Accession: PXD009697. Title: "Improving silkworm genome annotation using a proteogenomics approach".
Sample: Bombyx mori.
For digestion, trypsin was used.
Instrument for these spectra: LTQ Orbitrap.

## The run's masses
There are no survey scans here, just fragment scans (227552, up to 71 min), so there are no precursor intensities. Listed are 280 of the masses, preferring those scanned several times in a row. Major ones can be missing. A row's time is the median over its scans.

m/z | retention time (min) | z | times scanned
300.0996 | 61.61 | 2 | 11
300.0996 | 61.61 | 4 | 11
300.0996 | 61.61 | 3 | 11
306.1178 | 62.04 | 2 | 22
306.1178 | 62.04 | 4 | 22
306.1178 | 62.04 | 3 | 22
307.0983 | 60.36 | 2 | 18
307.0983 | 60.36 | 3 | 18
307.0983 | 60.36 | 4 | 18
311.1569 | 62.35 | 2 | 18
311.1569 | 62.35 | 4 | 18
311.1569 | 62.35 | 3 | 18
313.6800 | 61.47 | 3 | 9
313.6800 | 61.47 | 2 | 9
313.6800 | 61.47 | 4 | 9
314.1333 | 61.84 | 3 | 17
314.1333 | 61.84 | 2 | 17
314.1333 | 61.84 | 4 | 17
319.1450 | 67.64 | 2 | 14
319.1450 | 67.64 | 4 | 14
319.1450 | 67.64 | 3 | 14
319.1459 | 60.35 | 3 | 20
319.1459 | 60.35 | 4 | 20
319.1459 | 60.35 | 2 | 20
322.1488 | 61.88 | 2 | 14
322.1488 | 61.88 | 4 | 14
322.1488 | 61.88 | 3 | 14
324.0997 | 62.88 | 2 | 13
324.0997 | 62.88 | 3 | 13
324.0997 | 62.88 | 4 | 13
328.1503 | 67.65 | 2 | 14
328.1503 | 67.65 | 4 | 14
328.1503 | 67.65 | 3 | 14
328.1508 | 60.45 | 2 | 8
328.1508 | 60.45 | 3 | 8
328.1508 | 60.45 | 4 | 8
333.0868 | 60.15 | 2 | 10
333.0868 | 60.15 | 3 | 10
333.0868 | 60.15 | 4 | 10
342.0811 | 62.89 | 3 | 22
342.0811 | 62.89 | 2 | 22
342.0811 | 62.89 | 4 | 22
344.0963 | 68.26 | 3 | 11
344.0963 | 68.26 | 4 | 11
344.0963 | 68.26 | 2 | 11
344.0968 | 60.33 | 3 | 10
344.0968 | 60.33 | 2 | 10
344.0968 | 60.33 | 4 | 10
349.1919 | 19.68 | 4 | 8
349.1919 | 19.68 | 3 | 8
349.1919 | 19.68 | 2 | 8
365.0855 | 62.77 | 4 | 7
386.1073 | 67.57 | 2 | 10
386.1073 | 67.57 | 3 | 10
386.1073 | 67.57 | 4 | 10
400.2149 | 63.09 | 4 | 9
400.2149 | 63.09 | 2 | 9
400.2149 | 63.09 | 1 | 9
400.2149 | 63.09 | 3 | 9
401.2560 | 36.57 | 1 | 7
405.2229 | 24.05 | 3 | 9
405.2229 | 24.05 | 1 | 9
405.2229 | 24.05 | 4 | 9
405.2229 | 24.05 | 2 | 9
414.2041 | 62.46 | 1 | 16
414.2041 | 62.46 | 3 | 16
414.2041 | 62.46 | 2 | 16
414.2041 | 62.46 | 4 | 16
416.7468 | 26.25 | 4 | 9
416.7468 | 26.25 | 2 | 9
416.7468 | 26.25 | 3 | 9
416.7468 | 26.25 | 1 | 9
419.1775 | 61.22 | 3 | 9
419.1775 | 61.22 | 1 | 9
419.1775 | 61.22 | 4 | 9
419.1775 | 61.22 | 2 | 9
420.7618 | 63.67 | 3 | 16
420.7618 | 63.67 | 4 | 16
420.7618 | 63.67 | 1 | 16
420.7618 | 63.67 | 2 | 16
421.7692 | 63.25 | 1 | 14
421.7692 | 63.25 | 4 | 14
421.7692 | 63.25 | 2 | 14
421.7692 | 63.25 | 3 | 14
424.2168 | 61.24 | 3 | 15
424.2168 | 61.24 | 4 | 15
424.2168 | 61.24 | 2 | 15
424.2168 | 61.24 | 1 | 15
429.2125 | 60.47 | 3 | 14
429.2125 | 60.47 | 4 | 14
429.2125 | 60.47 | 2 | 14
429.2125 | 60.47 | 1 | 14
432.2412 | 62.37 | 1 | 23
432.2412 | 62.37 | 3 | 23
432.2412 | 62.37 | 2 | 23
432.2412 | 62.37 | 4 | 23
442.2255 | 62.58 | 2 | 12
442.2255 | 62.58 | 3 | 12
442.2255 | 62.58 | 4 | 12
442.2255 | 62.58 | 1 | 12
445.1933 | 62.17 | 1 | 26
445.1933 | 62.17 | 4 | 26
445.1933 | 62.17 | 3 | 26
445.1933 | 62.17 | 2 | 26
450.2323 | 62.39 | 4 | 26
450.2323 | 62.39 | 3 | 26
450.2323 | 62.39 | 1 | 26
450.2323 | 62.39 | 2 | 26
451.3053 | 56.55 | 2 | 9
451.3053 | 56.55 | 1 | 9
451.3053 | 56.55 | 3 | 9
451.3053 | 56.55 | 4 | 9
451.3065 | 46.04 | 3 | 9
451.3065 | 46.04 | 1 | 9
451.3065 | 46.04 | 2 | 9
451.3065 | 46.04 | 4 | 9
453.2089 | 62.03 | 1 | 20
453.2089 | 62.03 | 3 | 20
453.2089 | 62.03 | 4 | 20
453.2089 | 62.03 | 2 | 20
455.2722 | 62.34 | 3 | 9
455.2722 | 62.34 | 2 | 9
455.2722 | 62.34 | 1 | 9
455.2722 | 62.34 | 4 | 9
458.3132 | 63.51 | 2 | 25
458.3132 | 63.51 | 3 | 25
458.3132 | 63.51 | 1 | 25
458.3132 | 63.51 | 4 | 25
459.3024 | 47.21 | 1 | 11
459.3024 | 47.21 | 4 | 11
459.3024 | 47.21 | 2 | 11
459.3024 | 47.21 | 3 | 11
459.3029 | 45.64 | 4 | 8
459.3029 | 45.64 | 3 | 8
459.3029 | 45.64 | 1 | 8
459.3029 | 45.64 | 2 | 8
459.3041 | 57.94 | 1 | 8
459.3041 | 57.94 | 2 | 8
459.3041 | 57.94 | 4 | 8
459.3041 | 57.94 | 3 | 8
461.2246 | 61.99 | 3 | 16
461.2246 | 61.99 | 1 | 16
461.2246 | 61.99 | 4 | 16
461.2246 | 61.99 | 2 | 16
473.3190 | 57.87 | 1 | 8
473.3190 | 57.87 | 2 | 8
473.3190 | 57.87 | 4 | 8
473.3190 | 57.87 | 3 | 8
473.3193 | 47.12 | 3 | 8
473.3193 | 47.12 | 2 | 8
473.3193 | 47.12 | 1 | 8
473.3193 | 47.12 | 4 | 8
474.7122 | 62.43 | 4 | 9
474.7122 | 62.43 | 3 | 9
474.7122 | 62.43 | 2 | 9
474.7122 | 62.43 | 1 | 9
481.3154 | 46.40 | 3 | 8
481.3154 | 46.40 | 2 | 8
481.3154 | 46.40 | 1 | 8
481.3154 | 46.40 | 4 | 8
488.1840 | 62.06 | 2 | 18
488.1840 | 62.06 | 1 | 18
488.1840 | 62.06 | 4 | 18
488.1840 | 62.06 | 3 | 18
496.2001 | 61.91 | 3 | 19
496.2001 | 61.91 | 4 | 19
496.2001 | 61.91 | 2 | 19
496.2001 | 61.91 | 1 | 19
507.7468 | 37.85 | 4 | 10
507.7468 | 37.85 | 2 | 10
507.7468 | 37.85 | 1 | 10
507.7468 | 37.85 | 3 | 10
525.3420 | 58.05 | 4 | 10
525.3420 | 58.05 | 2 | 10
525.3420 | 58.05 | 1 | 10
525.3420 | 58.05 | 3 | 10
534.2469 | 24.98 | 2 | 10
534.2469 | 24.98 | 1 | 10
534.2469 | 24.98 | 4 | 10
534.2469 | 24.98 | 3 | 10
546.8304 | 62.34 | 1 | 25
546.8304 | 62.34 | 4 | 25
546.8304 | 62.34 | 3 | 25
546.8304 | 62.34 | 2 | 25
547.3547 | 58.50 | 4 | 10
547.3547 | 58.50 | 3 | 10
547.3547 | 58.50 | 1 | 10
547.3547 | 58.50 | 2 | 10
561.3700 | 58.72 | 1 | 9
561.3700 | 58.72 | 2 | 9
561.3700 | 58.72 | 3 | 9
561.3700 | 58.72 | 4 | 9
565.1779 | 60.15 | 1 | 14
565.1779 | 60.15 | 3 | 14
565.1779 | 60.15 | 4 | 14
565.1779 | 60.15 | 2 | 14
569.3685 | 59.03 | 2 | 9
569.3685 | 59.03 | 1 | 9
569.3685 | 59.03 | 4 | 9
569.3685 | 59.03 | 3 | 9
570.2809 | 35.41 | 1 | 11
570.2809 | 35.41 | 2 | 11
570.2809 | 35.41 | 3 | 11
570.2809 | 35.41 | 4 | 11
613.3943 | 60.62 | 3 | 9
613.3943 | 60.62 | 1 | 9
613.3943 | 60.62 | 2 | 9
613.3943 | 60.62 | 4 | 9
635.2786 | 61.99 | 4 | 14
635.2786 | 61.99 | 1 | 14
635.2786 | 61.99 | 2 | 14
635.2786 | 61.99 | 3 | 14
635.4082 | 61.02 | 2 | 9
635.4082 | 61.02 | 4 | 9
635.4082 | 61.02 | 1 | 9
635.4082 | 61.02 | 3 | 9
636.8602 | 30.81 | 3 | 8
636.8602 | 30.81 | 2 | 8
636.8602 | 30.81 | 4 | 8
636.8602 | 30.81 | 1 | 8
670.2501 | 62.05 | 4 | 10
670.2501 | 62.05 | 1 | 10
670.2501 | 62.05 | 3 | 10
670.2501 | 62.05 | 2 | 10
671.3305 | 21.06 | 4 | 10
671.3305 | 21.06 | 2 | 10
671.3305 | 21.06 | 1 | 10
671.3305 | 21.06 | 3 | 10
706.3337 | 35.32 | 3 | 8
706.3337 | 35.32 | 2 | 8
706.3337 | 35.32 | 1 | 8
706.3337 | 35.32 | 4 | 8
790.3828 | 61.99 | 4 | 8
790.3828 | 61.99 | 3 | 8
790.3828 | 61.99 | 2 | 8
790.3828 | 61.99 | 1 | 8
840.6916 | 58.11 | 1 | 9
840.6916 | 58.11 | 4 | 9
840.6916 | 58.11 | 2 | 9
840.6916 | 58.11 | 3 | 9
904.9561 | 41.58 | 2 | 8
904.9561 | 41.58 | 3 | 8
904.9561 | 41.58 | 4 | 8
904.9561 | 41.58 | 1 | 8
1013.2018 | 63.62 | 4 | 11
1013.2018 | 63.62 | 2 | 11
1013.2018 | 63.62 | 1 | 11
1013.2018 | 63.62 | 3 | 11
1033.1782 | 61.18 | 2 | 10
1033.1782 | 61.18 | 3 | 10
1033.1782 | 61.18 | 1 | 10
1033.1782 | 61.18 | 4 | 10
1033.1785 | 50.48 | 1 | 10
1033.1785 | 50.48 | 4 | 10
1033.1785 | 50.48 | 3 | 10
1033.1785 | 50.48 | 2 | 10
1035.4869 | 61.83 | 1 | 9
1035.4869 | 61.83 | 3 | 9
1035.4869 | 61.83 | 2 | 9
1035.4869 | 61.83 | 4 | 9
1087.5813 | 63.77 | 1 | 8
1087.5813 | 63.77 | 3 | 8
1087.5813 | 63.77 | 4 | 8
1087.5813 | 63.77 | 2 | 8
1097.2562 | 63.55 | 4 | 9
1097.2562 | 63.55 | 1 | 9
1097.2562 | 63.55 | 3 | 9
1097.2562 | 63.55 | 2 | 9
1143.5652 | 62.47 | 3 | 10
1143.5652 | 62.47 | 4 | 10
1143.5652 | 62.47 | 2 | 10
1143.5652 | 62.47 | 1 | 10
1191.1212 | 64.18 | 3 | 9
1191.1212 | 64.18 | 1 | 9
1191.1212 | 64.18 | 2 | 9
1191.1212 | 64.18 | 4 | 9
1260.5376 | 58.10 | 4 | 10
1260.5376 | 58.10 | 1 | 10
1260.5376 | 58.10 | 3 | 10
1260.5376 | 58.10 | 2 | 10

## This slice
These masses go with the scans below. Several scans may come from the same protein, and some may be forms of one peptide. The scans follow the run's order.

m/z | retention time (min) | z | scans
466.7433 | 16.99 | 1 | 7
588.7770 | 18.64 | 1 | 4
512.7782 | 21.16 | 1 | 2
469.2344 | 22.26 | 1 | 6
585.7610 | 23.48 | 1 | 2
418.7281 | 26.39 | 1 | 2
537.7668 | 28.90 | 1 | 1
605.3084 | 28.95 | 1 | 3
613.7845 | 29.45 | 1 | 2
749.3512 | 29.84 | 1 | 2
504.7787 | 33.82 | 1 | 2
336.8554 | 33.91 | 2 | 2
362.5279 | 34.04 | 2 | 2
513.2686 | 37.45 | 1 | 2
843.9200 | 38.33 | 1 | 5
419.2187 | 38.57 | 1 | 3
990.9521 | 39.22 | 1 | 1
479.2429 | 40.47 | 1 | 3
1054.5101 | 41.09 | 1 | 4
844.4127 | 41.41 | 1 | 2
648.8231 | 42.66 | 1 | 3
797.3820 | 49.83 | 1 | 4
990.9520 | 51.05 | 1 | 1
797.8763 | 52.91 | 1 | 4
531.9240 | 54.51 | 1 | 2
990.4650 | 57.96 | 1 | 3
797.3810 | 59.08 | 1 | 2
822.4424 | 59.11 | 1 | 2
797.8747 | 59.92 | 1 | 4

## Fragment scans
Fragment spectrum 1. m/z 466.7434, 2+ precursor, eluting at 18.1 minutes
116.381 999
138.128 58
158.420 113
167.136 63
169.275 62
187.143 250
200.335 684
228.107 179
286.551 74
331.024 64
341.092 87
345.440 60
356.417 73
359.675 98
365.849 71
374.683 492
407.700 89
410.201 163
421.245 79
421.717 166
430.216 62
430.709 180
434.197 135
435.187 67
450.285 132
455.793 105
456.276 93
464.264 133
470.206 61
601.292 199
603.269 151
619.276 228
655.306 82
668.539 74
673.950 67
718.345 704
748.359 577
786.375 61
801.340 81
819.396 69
Explained peaks:
a2+ 187.143
y7++ 359.675
y8-NH3++ 407.700
y4+ 434.197
y6+ 619.276
y7+ 718.345
Call: TIVNASGDR
Posterior probability: 50%

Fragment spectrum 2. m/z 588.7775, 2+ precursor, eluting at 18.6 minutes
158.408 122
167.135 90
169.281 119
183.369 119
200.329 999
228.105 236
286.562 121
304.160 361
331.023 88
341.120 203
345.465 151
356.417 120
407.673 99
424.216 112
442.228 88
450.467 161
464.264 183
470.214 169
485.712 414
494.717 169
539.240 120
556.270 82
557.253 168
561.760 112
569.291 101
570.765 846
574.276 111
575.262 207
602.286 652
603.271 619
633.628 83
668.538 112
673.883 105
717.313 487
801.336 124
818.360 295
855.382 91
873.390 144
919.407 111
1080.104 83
Explained peaks:
y2+ 304.160
b5-H2O+ 442.228
y9-H2O++ 494.717
b6-H2O+ 556.270
b6-NH3+ 557.253
b6+ 574.276
y5+ 603.271
y6+ 717.313
y7-NH3+ 801.336
y7+ 818.360
b9-H2O+ 855.382
b9+ 873.390
y8+ 919.407
Call: LGSTTNPSN[+0.9840]ER
Posterior probability: 99%

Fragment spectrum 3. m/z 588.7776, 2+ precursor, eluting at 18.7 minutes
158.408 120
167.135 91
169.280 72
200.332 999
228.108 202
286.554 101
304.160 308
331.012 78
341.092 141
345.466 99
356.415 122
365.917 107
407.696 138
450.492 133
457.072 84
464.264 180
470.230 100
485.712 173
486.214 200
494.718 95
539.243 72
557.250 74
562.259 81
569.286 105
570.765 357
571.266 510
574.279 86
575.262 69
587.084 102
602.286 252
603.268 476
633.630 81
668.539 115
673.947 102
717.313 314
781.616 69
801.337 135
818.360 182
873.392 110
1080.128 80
Same precursor as scan 2 and at about the same time. Recurring here: scan 2's b6+, b9+, y2+, y5+, y6+ and y7+.
Explained peaks:
y2+ 304.160
y9-H2O++ 494.718
b6-NH3+ 557.250
b6+ 574.279
y5+ 603.268
y6+ 717.313
y7-NH3+ 801.337
y7+ 818.360
b9+ 873.392
Call: LGSTTNPSN[+0.9840]ER
Posterior probability: 70%

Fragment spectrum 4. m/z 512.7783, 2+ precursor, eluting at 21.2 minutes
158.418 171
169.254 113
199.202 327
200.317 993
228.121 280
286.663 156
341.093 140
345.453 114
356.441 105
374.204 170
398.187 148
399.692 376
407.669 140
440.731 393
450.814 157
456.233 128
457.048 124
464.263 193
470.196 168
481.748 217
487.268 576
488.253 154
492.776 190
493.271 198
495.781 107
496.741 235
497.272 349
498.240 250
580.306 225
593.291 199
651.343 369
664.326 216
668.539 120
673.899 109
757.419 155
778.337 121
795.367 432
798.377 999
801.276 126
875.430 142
Explained peaks:
y7++ 399.692
y8++ 456.233
y5+ 580.306
y6+ 651.343
y7+ 798.377
Call: LIM[+15.9949]AGNYVK
Posterior probability: 99%

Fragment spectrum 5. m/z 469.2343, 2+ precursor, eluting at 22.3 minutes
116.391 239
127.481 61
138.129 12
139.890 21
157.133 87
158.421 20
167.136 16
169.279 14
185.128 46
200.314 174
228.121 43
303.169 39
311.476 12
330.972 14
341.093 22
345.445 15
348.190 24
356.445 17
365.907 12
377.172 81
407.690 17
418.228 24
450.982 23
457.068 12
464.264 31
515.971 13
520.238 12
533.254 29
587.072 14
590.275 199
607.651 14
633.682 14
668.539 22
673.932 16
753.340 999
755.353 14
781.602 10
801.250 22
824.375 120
Explained peaks:
a2+ 157.133
b2+ 185.128
b3+ 348.190
y7++ 377.172
y4+ 418.228
b5+ 520.238
y5+ 533.254
y6+ 590.275
y7+ 753.340
y8+ 824.375
Call: IAYGDGVDK
Posterior probability: 99%

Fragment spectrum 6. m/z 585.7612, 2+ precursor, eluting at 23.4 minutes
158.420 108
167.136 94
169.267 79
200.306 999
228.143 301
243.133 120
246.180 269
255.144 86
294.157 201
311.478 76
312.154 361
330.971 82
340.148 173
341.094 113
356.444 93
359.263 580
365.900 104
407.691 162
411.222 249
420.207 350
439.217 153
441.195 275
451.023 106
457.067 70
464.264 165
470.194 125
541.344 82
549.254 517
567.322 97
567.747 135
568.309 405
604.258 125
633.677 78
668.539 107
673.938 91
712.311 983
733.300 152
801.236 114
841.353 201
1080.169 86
Explained peaks:
b3-H2O+ 312.154
y4+ 420.207
b4-H2O+ 441.195
y5+ 549.254
b5-H2O+ 604.258
y6+ 712.311
b6-H2O+ 733.300
y7+ 841.353
Call: Q[+0.9840]SLEYESQ[+0.9840]GK
Posterior probability: 90%

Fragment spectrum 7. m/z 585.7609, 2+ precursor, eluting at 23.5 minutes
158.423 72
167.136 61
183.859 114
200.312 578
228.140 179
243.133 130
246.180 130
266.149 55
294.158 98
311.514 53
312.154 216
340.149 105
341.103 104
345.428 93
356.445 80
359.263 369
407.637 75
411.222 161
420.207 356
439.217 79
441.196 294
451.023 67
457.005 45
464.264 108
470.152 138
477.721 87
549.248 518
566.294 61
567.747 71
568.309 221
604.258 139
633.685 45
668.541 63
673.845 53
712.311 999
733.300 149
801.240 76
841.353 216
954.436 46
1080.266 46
The same precursor as scan 6 and at about the same time. The peaks in common include scan 6's y4+, y5+, y6+ and y7+.
Explained peaks:
int(LE) 243.133
b3-H2O+ 312.154
y4+ 420.207
b4-H2O+ 441.196
y8++ 477.721
y5+ 549.248
b5-H2O+ 604.258
y6+ 712.311
b6-H2O+ 733.300
y7+ 841.353
y8+ 954.436
Call: Q[+0.9840]SLEYESQ[+0.9840]GK
Posterior probability: 98%

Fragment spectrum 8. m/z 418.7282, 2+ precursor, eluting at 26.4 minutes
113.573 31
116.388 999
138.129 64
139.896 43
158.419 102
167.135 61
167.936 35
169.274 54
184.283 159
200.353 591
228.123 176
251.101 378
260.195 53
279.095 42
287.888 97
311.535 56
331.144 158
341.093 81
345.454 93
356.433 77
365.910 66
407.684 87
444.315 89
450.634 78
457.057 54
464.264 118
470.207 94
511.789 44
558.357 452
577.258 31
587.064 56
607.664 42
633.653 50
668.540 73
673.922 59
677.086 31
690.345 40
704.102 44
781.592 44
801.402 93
Explained peaks:
a2+ 251.101
y2+ 260.195
b2+ 279.095
y4+ 444.315
y5+ 558.357
b5+ 577.258
b6+ 690.345
Call: N[+0.9840]YNLALK
Posterior probability: 95%

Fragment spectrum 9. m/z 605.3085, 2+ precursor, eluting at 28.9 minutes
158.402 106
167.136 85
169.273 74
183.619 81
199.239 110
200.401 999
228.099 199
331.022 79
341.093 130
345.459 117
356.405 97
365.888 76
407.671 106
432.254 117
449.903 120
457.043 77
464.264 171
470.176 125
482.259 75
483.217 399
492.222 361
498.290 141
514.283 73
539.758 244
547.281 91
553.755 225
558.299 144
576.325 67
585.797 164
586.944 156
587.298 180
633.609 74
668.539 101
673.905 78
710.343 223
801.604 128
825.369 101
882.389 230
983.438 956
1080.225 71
Explained peaks:
y4+ 432.254
b5-H2O+ 482.259
y9-H2O++ 483.217
y9++ 492.222
y10-H2O++ 539.758
y5+ 547.281
y6+ 710.343
y7+ 825.369
y8+ 882.389
y9+ 983.438
Call: ILTGDYDSAVR
Posterior probability: 99%

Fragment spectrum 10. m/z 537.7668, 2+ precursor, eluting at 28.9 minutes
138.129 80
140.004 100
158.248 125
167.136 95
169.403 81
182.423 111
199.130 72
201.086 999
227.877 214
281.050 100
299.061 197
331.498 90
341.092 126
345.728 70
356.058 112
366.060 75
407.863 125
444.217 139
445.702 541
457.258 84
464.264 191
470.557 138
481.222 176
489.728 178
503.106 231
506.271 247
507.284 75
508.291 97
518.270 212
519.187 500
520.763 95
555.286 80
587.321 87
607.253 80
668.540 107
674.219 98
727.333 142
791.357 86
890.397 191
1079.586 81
Compared with scan 5, the neutral mass is about 137.06 Da heavier. Shifted by that mass, divided by the ion's charge: that scan's y4+ to 555.286 (y5+ here), y6+ to 727.333 (y7+ here), y7+ to 890.397 (y8+ here), y7++ to 445.702 (y8++ here).
Explained peaks:
y8++ 445.702
y9++ 481.222
y5+ 555.286
y7+ 727.333
b8+ 791.357
y8+ 890.397
Call: IAYGDGVDKH
Posterior probability: 99%

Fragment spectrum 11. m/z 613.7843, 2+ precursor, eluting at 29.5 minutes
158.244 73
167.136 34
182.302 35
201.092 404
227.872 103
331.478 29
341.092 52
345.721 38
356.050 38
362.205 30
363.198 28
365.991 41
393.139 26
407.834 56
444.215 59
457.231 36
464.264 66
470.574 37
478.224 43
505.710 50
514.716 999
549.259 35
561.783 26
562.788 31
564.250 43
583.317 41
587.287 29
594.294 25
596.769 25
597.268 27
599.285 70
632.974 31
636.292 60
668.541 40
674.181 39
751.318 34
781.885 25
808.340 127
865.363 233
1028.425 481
Explained peaks:
b3+ 362.205
y3+ 363.198
int(YGGN[+0.9840]) 393.139
y4+ 478.224
y10-H2O++ 505.710
y10++ 514.716
y5+ 549.259
y11++ 564.250
y6+ 636.292
y7+ 751.318
y8+ 808.340
y9+ 865.363
y10+ 1028.425
Call: VVYGGN[+0.9840]SADSTR
Posterior probability: 99%

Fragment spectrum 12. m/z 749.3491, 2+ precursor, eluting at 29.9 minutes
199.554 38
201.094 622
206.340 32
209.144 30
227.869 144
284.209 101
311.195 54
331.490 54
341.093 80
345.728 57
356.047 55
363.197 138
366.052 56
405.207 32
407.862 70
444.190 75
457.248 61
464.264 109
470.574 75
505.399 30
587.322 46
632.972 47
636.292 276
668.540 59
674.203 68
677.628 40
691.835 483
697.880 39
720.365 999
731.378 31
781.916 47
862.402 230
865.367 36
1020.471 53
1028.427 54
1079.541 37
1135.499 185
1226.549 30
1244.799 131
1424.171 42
Compared with scan 11, this peptide measures about 271.13 Da heavier. Shared peaks include scan 11's y3+, y6+, y9+ and y10+.
Explained peaks:
y3+ 363.197
y6+ 636.292
y13++ 691.835
b8+ 862.402
y9+ 865.367
b10+ 1020.471
y10+ 1028.427
b11+ 1135.499
y12+ 1226.549
Call: DRVVYGGN[+0.9840]SADSTR
Posterior probability: 98%

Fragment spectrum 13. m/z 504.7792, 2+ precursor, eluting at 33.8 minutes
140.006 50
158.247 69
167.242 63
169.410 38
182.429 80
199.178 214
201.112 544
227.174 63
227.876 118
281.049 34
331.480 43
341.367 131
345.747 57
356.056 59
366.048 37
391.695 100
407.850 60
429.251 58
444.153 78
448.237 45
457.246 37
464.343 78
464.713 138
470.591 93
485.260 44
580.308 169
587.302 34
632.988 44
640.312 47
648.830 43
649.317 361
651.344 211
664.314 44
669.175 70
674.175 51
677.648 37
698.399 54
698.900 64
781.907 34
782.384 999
Against scan 4, this peptide measures about 16.00 Da lighter. The peaks in common include that scan's y5+ and y6+. Moved by the same mass, divided by the ion's charge: scan 4's y7+ to 782.384, y7++ to 391.695, y8++ to 448.237.
Explained peaks:
a2+ 199.178
b2+ 227.174
y7++ 391.695
b4+ 429.251
y8++ 448.237
y5+ 580.308
y6+ 651.344
y7+ 782.384
Call: LIMAGNYVK
Posterior probability: 98%

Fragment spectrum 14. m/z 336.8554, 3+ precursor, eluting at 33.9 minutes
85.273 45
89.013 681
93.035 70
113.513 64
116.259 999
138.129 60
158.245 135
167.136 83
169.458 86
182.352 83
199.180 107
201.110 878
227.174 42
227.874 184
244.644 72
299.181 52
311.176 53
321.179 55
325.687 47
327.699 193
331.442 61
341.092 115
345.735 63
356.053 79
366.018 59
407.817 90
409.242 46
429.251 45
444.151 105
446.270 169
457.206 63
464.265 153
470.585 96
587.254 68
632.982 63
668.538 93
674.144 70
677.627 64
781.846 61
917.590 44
Explained peaks:
a2+ 199.180
b2+ 227.174
y3+ 409.242
b4+ 429.251
Call: LIMAGNYVK
Posterior probability: 90%

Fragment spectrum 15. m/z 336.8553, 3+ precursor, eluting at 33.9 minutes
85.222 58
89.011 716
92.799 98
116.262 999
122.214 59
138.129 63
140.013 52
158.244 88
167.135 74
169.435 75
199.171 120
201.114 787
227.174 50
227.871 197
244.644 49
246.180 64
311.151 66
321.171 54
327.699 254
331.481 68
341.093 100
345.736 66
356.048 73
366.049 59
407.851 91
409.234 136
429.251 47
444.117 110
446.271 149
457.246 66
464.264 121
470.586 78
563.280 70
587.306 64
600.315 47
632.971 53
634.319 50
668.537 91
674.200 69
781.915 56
Explained peaks:
b2+ 227.174
y2+ 246.180
b4+ 429.251
y5-NH3+ 563.280
b6+ 600.315
y6-NH3+ 634.319
Call: LIMAGNYVK
Posterior probability: 90%

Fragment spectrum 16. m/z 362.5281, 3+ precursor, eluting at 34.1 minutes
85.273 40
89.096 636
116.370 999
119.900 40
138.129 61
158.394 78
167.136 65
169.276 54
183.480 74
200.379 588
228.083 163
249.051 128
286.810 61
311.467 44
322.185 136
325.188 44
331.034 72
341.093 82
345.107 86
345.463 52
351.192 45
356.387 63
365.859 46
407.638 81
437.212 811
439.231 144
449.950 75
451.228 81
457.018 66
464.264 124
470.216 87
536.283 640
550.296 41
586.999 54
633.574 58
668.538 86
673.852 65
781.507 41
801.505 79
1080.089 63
Explained peaks:
y2+ 322.185
b5++ 325.188
y3+ 437.212
b3+ 439.231
b4+ 536.283
y4+ 550.296
Call: KYFPLN[+0.9840]FR
Posterior probability: 80%

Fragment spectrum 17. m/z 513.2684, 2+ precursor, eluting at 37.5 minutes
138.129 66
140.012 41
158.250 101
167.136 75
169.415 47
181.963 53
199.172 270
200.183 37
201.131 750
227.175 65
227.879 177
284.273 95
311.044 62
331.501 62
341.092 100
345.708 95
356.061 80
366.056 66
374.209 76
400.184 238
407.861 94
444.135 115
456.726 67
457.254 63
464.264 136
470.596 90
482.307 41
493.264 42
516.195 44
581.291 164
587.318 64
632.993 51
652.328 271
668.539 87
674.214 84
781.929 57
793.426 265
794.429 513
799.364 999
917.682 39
Relative to scan 4, this peptide measures about 0.98 Da heavier. Moved by the same mass, divided by the ion's charge: that scan's y5+ to 581.291, y6+ to 652.328, y7+ to 799.364, y7++ to 400.184, y8++ to 456.726.
Explained peaks:
b2+ 227.175
b3+ 374.209
y7++ 400.184
y8++ 456.726
y5+ 581.291
y6+ 652.328
y7+ 799.364
Call: LIM[+15.9949]AGN[+0.9840]YVK
Posterior probability: 90%

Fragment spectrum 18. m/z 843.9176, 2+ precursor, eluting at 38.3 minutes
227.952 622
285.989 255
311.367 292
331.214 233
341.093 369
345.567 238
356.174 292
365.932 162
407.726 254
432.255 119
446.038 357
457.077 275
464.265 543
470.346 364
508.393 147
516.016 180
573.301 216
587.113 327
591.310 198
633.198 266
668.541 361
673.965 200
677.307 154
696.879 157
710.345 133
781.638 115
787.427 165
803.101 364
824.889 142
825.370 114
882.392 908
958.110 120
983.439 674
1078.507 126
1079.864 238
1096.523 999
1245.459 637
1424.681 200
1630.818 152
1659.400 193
Against scan 9, this peptide measures about 477.22 Da heavier. Recurring here: scan 9's y4+, y6+, y7+, y8+ and y9+.
Explained peaks:
y4+ 432.255
b5-H2O+ 573.301
b5+ 591.310
y6+ 710.345
b7-H2O+ 787.427
y7+ 825.370
y8+ 882.392
y9+ 983.439
y10-H2O+ 1078.507
y10+ 1096.523
Call: LYNSILTGDYDSAVR
Posterior probability: 90%

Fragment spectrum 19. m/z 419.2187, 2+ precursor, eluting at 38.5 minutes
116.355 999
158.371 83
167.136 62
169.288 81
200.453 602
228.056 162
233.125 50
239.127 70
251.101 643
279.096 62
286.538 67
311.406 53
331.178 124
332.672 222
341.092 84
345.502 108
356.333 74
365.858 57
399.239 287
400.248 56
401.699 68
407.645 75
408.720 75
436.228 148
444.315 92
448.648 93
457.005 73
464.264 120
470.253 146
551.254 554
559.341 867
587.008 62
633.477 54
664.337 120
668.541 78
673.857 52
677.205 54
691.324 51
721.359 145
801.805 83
Compared with scan 8, the neutral mass is about 0.98 Da heavier. Shared peaks include scan 8's b2+ and y4+. Shifted by that mass: that scan's b6+ to 691.324, y5+ to 559.341.
Explained peaks:
a2+ 251.101
b2+ 279.096
y4+ 444.315
y5+ 559.341
b6+ 691.324
Call: N[+0.9840]YN[+0.9840]LALK
Posterior probability: 85%

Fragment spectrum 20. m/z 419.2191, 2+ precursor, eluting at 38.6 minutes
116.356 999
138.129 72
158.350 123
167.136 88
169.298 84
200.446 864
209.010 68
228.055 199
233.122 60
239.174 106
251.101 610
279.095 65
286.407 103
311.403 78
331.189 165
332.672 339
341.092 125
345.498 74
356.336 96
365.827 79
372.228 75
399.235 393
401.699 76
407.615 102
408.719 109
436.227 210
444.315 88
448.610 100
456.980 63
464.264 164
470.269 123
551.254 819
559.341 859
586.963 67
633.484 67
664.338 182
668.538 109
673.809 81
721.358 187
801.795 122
Explained peaks: none
Call: unidentified

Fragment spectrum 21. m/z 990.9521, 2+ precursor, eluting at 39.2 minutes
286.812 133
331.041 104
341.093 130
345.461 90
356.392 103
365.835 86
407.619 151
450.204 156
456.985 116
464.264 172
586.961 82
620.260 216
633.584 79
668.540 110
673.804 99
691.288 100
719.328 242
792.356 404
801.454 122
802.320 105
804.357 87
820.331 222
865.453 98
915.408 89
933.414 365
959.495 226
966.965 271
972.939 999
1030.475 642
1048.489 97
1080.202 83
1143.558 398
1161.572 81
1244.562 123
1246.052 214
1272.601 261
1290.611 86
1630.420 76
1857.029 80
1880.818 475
Explained peaks:
y6+ 620.260
b6+ 691.288
y7+ 719.328
b7-H2O+ 802.320
b7+ 820.331
b8-H2O+ 915.408
b8+ 933.414
y10-H2O+ 1030.475
y10+ 1048.489
y11-H2O+ 1143.558
y11+ 1161.572
b11-H2O+ 1244.562
y12-H2O+ 1272.601
y12+ 1290.611
Call: EFN[+0.9840]DALELDTIVN[+0.9840]ASGDR
Posterior probability: 60%
Other possibilities: EFN[+0.9840]DALELDTIVNASGDR[+0.9840] [25%]

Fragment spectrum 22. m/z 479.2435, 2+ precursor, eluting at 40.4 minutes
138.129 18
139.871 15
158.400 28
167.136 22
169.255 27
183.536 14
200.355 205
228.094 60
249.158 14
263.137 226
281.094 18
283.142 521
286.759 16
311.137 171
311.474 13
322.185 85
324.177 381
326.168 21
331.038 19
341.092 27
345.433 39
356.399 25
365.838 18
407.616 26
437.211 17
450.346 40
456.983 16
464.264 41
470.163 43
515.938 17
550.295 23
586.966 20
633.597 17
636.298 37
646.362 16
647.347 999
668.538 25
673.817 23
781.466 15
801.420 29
Explained peaks:
a2+ 283.142
b2+ 311.137
y2+ 322.185
y5++ 324.177
int(PLN[+0.9840]) 326.168
y3+ 437.211
y4+ 550.295
b5+ 636.298
y5+ 647.347
Call: YFPLN[+0.9840]FR
Posterior probability: 95%

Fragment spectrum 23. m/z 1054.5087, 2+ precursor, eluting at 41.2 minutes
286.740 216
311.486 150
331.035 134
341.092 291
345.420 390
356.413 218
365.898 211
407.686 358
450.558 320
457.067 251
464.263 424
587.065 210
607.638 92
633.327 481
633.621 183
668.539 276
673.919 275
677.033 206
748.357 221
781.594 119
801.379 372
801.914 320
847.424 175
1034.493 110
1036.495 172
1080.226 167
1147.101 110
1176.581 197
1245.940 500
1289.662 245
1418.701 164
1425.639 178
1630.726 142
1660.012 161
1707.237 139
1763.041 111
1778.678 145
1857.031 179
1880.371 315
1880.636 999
Explained peaks:
y6+ 633.327
y7+ 748.357
y15++ 801.914
y8+ 847.424
y11+ 1176.581
y12+ 1289.662
y13+ 1418.701
Call: EFNDALELDTIVN[+0.9840]ASGDRK
Posterior probability: 90%

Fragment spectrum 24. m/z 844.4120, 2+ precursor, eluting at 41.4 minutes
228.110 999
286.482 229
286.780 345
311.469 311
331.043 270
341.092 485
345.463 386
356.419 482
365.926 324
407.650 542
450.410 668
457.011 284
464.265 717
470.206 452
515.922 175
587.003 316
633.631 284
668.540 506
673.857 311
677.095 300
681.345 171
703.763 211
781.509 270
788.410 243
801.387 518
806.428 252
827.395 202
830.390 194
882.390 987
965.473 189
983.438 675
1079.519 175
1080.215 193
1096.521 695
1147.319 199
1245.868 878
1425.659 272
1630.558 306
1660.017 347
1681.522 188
Relative to scan 18, the neutral mass is about 0.99 Da heavier. Recurring here: that scan's y8+, y9+ and y10+.
Explained peaks:
b7-H2O+ 788.410
b7+ 806.428
y8+ 882.390
y9+ 983.438
y10-NH3+ 1079.519
y10+ 1096.521
Call: LYN[+0.9840]SILTGDYDSAVR
Posterior probability: 55%

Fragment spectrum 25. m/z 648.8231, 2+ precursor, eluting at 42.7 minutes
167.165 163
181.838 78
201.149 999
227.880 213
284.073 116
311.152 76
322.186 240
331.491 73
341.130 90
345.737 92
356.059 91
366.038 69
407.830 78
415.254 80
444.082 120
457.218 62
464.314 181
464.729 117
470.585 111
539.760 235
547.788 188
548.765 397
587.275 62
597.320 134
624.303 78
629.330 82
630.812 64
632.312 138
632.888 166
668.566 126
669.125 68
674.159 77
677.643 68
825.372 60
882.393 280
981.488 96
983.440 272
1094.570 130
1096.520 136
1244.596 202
Relative to scan 9, the neutral mass is about 87.03 Da heavier. Recurring here: scan 9's y7+, y8+ and y9+.
Explained peaks:
b4+ 415.254
y10-H2O++ 539.760
y10++ 548.765
y7+ 825.372
y8+ 882.393
y9+ 983.440
y10+ 1096.520
Call: SILTGDYDSAVR
Posterior probability: 80%

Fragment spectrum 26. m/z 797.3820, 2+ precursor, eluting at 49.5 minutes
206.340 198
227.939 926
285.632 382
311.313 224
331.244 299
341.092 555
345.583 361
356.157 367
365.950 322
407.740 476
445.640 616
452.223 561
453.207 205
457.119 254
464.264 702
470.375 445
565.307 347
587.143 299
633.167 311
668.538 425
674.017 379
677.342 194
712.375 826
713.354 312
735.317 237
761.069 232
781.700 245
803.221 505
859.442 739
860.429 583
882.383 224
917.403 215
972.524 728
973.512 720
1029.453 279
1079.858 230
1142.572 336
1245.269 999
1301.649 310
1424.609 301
Explained peaks:
y3+ 452.223
y4+ 565.307
y5+ 712.375
b6+ 735.317
y6+ 859.442
b7+ 882.383
y7+ 972.524
b8+ 1029.453
y10+ 1301.649
Call: YEN[+0.9840]DVLFFIYNR
Posterior probability: 95%

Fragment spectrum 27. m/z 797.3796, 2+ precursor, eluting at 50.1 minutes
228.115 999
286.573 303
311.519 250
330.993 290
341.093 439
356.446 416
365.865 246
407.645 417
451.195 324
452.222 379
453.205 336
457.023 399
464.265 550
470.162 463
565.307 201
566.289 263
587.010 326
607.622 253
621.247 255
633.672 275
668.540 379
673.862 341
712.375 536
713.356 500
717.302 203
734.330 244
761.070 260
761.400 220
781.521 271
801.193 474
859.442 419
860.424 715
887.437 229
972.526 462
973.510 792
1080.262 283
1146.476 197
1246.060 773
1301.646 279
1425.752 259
Explained peaks:
y3+ 453.205
y4+ 566.289
b5+ 621.247
y5+ 713.356
b6-NH3+ 717.302
b6+ 734.330
y6+ 860.424
y7+ 973.510
y10+ 1301.646
Call: YENDVLFFIYN[+0.9840]R
Posterior probability: 85%

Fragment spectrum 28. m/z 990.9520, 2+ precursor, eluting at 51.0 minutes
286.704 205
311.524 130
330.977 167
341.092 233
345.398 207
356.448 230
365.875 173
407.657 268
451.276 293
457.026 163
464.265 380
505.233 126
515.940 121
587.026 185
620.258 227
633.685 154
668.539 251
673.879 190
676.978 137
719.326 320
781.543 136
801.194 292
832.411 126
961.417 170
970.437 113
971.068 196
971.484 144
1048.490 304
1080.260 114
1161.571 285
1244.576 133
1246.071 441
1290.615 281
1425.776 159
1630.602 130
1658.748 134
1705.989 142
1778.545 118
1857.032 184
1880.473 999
Explained peaks:
y5+ 505.233
y6+ 620.258
y7+ 719.326
y8+ 832.411
y10+ 1048.490
y11+ 1161.571
b11-H2O+ 1244.576
y12+ 1290.615
Call: EFN[+0.9840]DALELDTIVN[+0.9840]ASGDR
Posterior probability: 80%

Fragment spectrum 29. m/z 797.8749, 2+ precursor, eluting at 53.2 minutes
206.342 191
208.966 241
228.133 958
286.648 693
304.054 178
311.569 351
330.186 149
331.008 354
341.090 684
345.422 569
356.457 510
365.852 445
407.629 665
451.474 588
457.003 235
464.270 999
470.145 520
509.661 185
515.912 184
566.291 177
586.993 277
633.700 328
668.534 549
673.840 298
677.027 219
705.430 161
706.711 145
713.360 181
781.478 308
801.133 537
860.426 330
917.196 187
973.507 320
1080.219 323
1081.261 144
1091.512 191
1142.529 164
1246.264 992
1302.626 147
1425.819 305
Relative to scan 26, this peptide measures about 0.99 Da heavier. Moved by the same mass: that scan's y4+ to 566.291, y5+ to 713.360, y6+ to 860.426, y7+ to 973.507, y10+ to 1302.626.
Explained peaks:
y4+ 566.291
y5+ 713.360
y6+ 860.426
y7+ 973.507
b9+ 1142.529
y10+ 1302.626
Call: YEN[+0.9840]DVLFFIYN[+0.9840]R
Posterior probability: 85%

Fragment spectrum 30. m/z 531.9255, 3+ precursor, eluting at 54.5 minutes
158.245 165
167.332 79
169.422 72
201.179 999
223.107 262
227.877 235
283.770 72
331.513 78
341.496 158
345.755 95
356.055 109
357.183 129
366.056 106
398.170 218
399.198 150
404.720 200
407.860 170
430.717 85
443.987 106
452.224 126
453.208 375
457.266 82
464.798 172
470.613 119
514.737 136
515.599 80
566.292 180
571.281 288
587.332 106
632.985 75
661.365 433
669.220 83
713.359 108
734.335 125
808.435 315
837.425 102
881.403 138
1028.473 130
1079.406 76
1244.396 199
The same neutral mass as scan 27, in a different charge state, but 4 min later. Shared peaks include that scan's b6+, y3+, y4+ and y5+.
Explained peaks:
y5++ 357.183
y6++ 430.717
y3+ 453.208
y4+ 566.292
y5+ 713.359
b6+ 734.335
b7+ 881.403
b8+ 1028.473
Call: YENDVLFFIYN[+0.9840]R
Posterior probability: 65%

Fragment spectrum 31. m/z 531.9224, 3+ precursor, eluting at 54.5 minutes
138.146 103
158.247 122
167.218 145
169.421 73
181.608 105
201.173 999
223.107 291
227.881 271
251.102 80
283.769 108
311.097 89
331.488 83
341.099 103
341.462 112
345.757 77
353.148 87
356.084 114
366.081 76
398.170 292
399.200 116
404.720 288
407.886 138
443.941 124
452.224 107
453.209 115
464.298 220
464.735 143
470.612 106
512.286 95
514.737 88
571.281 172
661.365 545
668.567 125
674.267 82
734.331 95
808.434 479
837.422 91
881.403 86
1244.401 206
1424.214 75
Explained peaks:
y3+ 453.209
b6+ 734.331
b7+ 881.403
Call: YENDVLFFIYN[+0.9840]R
Posterior probability: 35%

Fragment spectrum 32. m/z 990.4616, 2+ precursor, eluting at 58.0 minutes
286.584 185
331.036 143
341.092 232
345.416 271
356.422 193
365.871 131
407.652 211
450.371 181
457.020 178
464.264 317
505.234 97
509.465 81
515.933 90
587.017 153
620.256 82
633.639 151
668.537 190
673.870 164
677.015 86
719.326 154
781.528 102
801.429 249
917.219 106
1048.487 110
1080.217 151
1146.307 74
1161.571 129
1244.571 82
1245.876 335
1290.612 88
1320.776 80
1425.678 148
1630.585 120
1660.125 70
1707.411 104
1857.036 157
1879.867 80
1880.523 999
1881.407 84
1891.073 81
Relative to scan 23, this peptide measures about 128.09 Da lighter. Moved by the same mass: that scan's y6+ to 505.234 (y5+ here), y7+ to 620.256 (y6+ here), y8+ to 719.326 (y7+ here), y11+ to 1048.487 (y10+ here), y12+ to 1161.571 (y11+ here).
Explained peaks:
y5+ 505.234
y6+ 620.256
y7+ 719.326
y10+ 1048.487
y11+ 1161.571
b11-NH3+ 1244.571
y12+ 1290.612
Call: EFNDALELDTIVN[+0.9840]ASGDR
Posterior probability: 90%

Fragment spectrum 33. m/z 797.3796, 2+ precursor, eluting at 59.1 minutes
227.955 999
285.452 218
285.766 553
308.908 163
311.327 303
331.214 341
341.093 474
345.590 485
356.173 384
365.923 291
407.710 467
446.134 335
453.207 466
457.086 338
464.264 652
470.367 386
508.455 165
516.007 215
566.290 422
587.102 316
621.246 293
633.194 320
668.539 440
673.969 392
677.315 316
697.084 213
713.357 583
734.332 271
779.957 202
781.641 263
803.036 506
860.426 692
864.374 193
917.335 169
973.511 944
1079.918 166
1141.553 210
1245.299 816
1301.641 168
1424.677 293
The same precursor as scan 27, but 9 min later. Shared peaks include scan 27's b5+, b6+, y3+, y4+, y5+, y6+, y7+ and y10+.
Explained peaks:
y3+ 453.207
y4+ 566.290
b5+ 621.246
y5+ 713.357
b6+ 734.332
y6+ 860.426
b7-NH3+ 864.374
y7+ 973.511
b9+ 1141.553
y10+ 1301.641
Call: YENDVLFFIYN[+0.9840]R
Posterior probability: 95%

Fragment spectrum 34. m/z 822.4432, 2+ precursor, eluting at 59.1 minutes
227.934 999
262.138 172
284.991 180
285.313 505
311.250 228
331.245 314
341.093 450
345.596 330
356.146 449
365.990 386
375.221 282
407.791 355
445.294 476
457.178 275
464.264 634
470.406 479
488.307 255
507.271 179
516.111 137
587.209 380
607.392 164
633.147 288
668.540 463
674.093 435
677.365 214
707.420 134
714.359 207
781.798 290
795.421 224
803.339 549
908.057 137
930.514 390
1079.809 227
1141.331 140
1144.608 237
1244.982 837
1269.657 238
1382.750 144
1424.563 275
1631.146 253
Explained peaks:
y2+ 262.138
y3+ 375.221
y4+ 488.307
b7+ 714.359
b8-H2O+ 795.421
y8+ 930.514
y10+ 1144.608
b12+ 1269.657
b13+ 1382.750
Call: GSIIQ[+0.9840]N[+0.9840]VVDDLIIDK
Posterior probability: 50%

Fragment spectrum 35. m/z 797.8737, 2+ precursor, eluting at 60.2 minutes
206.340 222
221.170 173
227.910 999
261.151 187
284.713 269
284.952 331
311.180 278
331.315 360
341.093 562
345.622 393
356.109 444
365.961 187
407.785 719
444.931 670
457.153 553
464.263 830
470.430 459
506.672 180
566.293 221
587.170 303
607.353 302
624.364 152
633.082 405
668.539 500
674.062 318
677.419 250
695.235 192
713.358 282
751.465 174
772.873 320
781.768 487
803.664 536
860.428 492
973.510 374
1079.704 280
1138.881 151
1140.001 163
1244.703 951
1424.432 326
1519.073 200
Same precursor as scan 29, but 7 min later. Recurring here: scan 29's y4+, y5+, y6+ and y7+.
Explained peaks:
y4+ 566.293
y5+ 713.358
y6+ 860.428
y7+ 973.510
Call: YEN[+0.9840]DVLFFIYN[+0.9840]R
Posterior probability: 80%

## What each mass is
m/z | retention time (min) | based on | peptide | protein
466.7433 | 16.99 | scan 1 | TIVNASGDR (only a guess) | Low molecular mass lipoprotein PBMHPC-23 (P09338), if the peptide is right
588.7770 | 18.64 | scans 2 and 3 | LGSTTNPSN[+0.9840]ER | Low molecular mass lipoprotein PBMHPC-23 (P09338)
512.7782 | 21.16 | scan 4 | LIM[+15.9949]AGNYVK | Low molecular mass lipoprotein PBMHPC-23 (P09338)
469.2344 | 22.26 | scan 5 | IAYGDGVDK | Low molecular mass lipoprotein PBMHPC-23 (P09338)
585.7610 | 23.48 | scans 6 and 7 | Q[+0.9840]SLEYESQ[+0.9840]GK | Low molecular mass lipoprotein PBMHPC-23 (P09338)
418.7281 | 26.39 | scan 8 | N[+0.9840]YNLALK | Low molecular mass lipoprotein PBMHPC-23 (P09338) (or a close relative)
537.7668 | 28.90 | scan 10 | IAYGDGVDKH | Low molecular mass lipoprotein PBMHPC-23 (P09338)
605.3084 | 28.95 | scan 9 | ILTGDYDSAVR | Low molecular mass lipoprotein PBMHPC-23 (P09338) (or a close relative)
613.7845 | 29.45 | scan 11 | VVYGGN[+0.9840]SADSTR | Low molecular mass lipoprotein PBMHPC-23 (P09338)
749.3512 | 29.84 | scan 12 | DRVVYGGN[+0.9840]SADSTR | Low molecular mass lipoprotein PBMHPC-23 (P09338)
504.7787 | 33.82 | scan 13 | LIMAGNYVK | Low molecular mass lipoprotein PBMHPC-23 (P09338)
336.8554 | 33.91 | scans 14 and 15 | LIMAGNYVK | Low molecular mass lipoprotein PBMHPC-23 (P09338)
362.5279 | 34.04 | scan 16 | KYFPLN[+0.9840]FR (uncertain) | Low molecular mass lipoprotein PBMHPC-23 (P09338), if the peptide is right
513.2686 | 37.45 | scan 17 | LIM[+15.9949]AGN[+0.9840]YVK | Low molecular mass lipoprotein PBMHPC-23 (P09338)
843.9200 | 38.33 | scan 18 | LYNSILTGDYDSAVR | Low molecular mass lipoprotein PBMHPC-23 (P09338) (or a close relative)
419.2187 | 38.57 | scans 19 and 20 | N[+0.9840]YN[+0.9840]LALK | Low molecular mass lipoprotein PBMHPC-23 (P09338) (or a close relative)
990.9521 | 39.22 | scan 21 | EFN[+0.9840]DALELDTIVN[+0.9840]ASGDR (site uncertain) | a variant or close relative of Low molecular mass lipoprotein PBMHPC-23 (P09338)
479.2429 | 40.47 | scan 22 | YFPLN[+0.9840]FR | Low molecular mass lipoprotein PBMHPC-23 (P09338)
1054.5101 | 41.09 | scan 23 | EFNDALELDTIVN[+0.9840]ASGDRK | a variant or close relative of Low molecular mass lipoprotein PBMHPC-23 (P09338)
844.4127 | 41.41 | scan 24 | LYN[+0.9840]SILTGDYDSAVR (uncertain) | Low molecular mass lipoprotein PBMHPC-23 (P09338) (or a close relative), if the peptide is right
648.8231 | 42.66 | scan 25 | SILTGDYDSAVR (uncertain) | Low molecular mass lipoprotein PBMHPC-23 (P09338) (or a close relative), if the peptide is right
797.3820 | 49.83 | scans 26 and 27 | YEN[+0.9840]DVLFFIYNR | Low molecular mass lipoprotein PBMHPC-23 (P09338) (or a close relative)
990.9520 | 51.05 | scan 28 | EFN[+0.9840]DALELDTIVN[+0.9840]ASGDR (uncertain) | a variant or close relative of Low molecular mass lipoprotein PBMHPC-23 (P09338), if the peptide is right
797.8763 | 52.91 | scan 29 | YEN[+0.9840]DVLFFIYN[+0.9840]R | Low molecular mass lipoprotein PBMHPC-23 (P09338) (or a close relative)
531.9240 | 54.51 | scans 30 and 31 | YENDVLFFIYN[+0.9840]R (uncertain) | Low molecular mass lipoprotein PBMHPC-23 (P09338) (or a close relative), if the peptide is right
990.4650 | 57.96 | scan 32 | EFNDALELDTIVN[+0.9840]ASGDR | a variant or close relative of Low molecular mass lipoprotein PBMHPC-23 (P09338)
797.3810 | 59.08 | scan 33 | YENDVLFFIYN[+0.9840]R | Low molecular mass lipoprotein PBMHPC-23 (P09338) (or a close relative)
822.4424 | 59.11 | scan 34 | GSIIQ[+0.9840]N[+0.9840]VVDDLIIDK (only a guess) | Low molecular mass lipoprotein PBMHPC-23 (P09338) (or a close relative), if the peptide is right
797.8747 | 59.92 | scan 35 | YEN[+0.9840]DVLFFIYN[+0.9840]R (uncertain) | Low molecular mass lipoprotein PBMHPC-23 (P09338) (or a close relative), if the peptide is right

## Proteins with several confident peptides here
- Scans 2, 4, 5, 6, 7, 8, 9, 10, 11, 12, 13, 14, 15, 17, 18, 19, 21, 22, 23, 26, 27, 29, 32 and 33: 14 peptides of Low molecular mass lipoprotein PBMHPC-23 (P09338) or of its close relatives. Scans 1, 3, 16, 24, 25, 28, 30, 31, 34 and 35 may belong here too.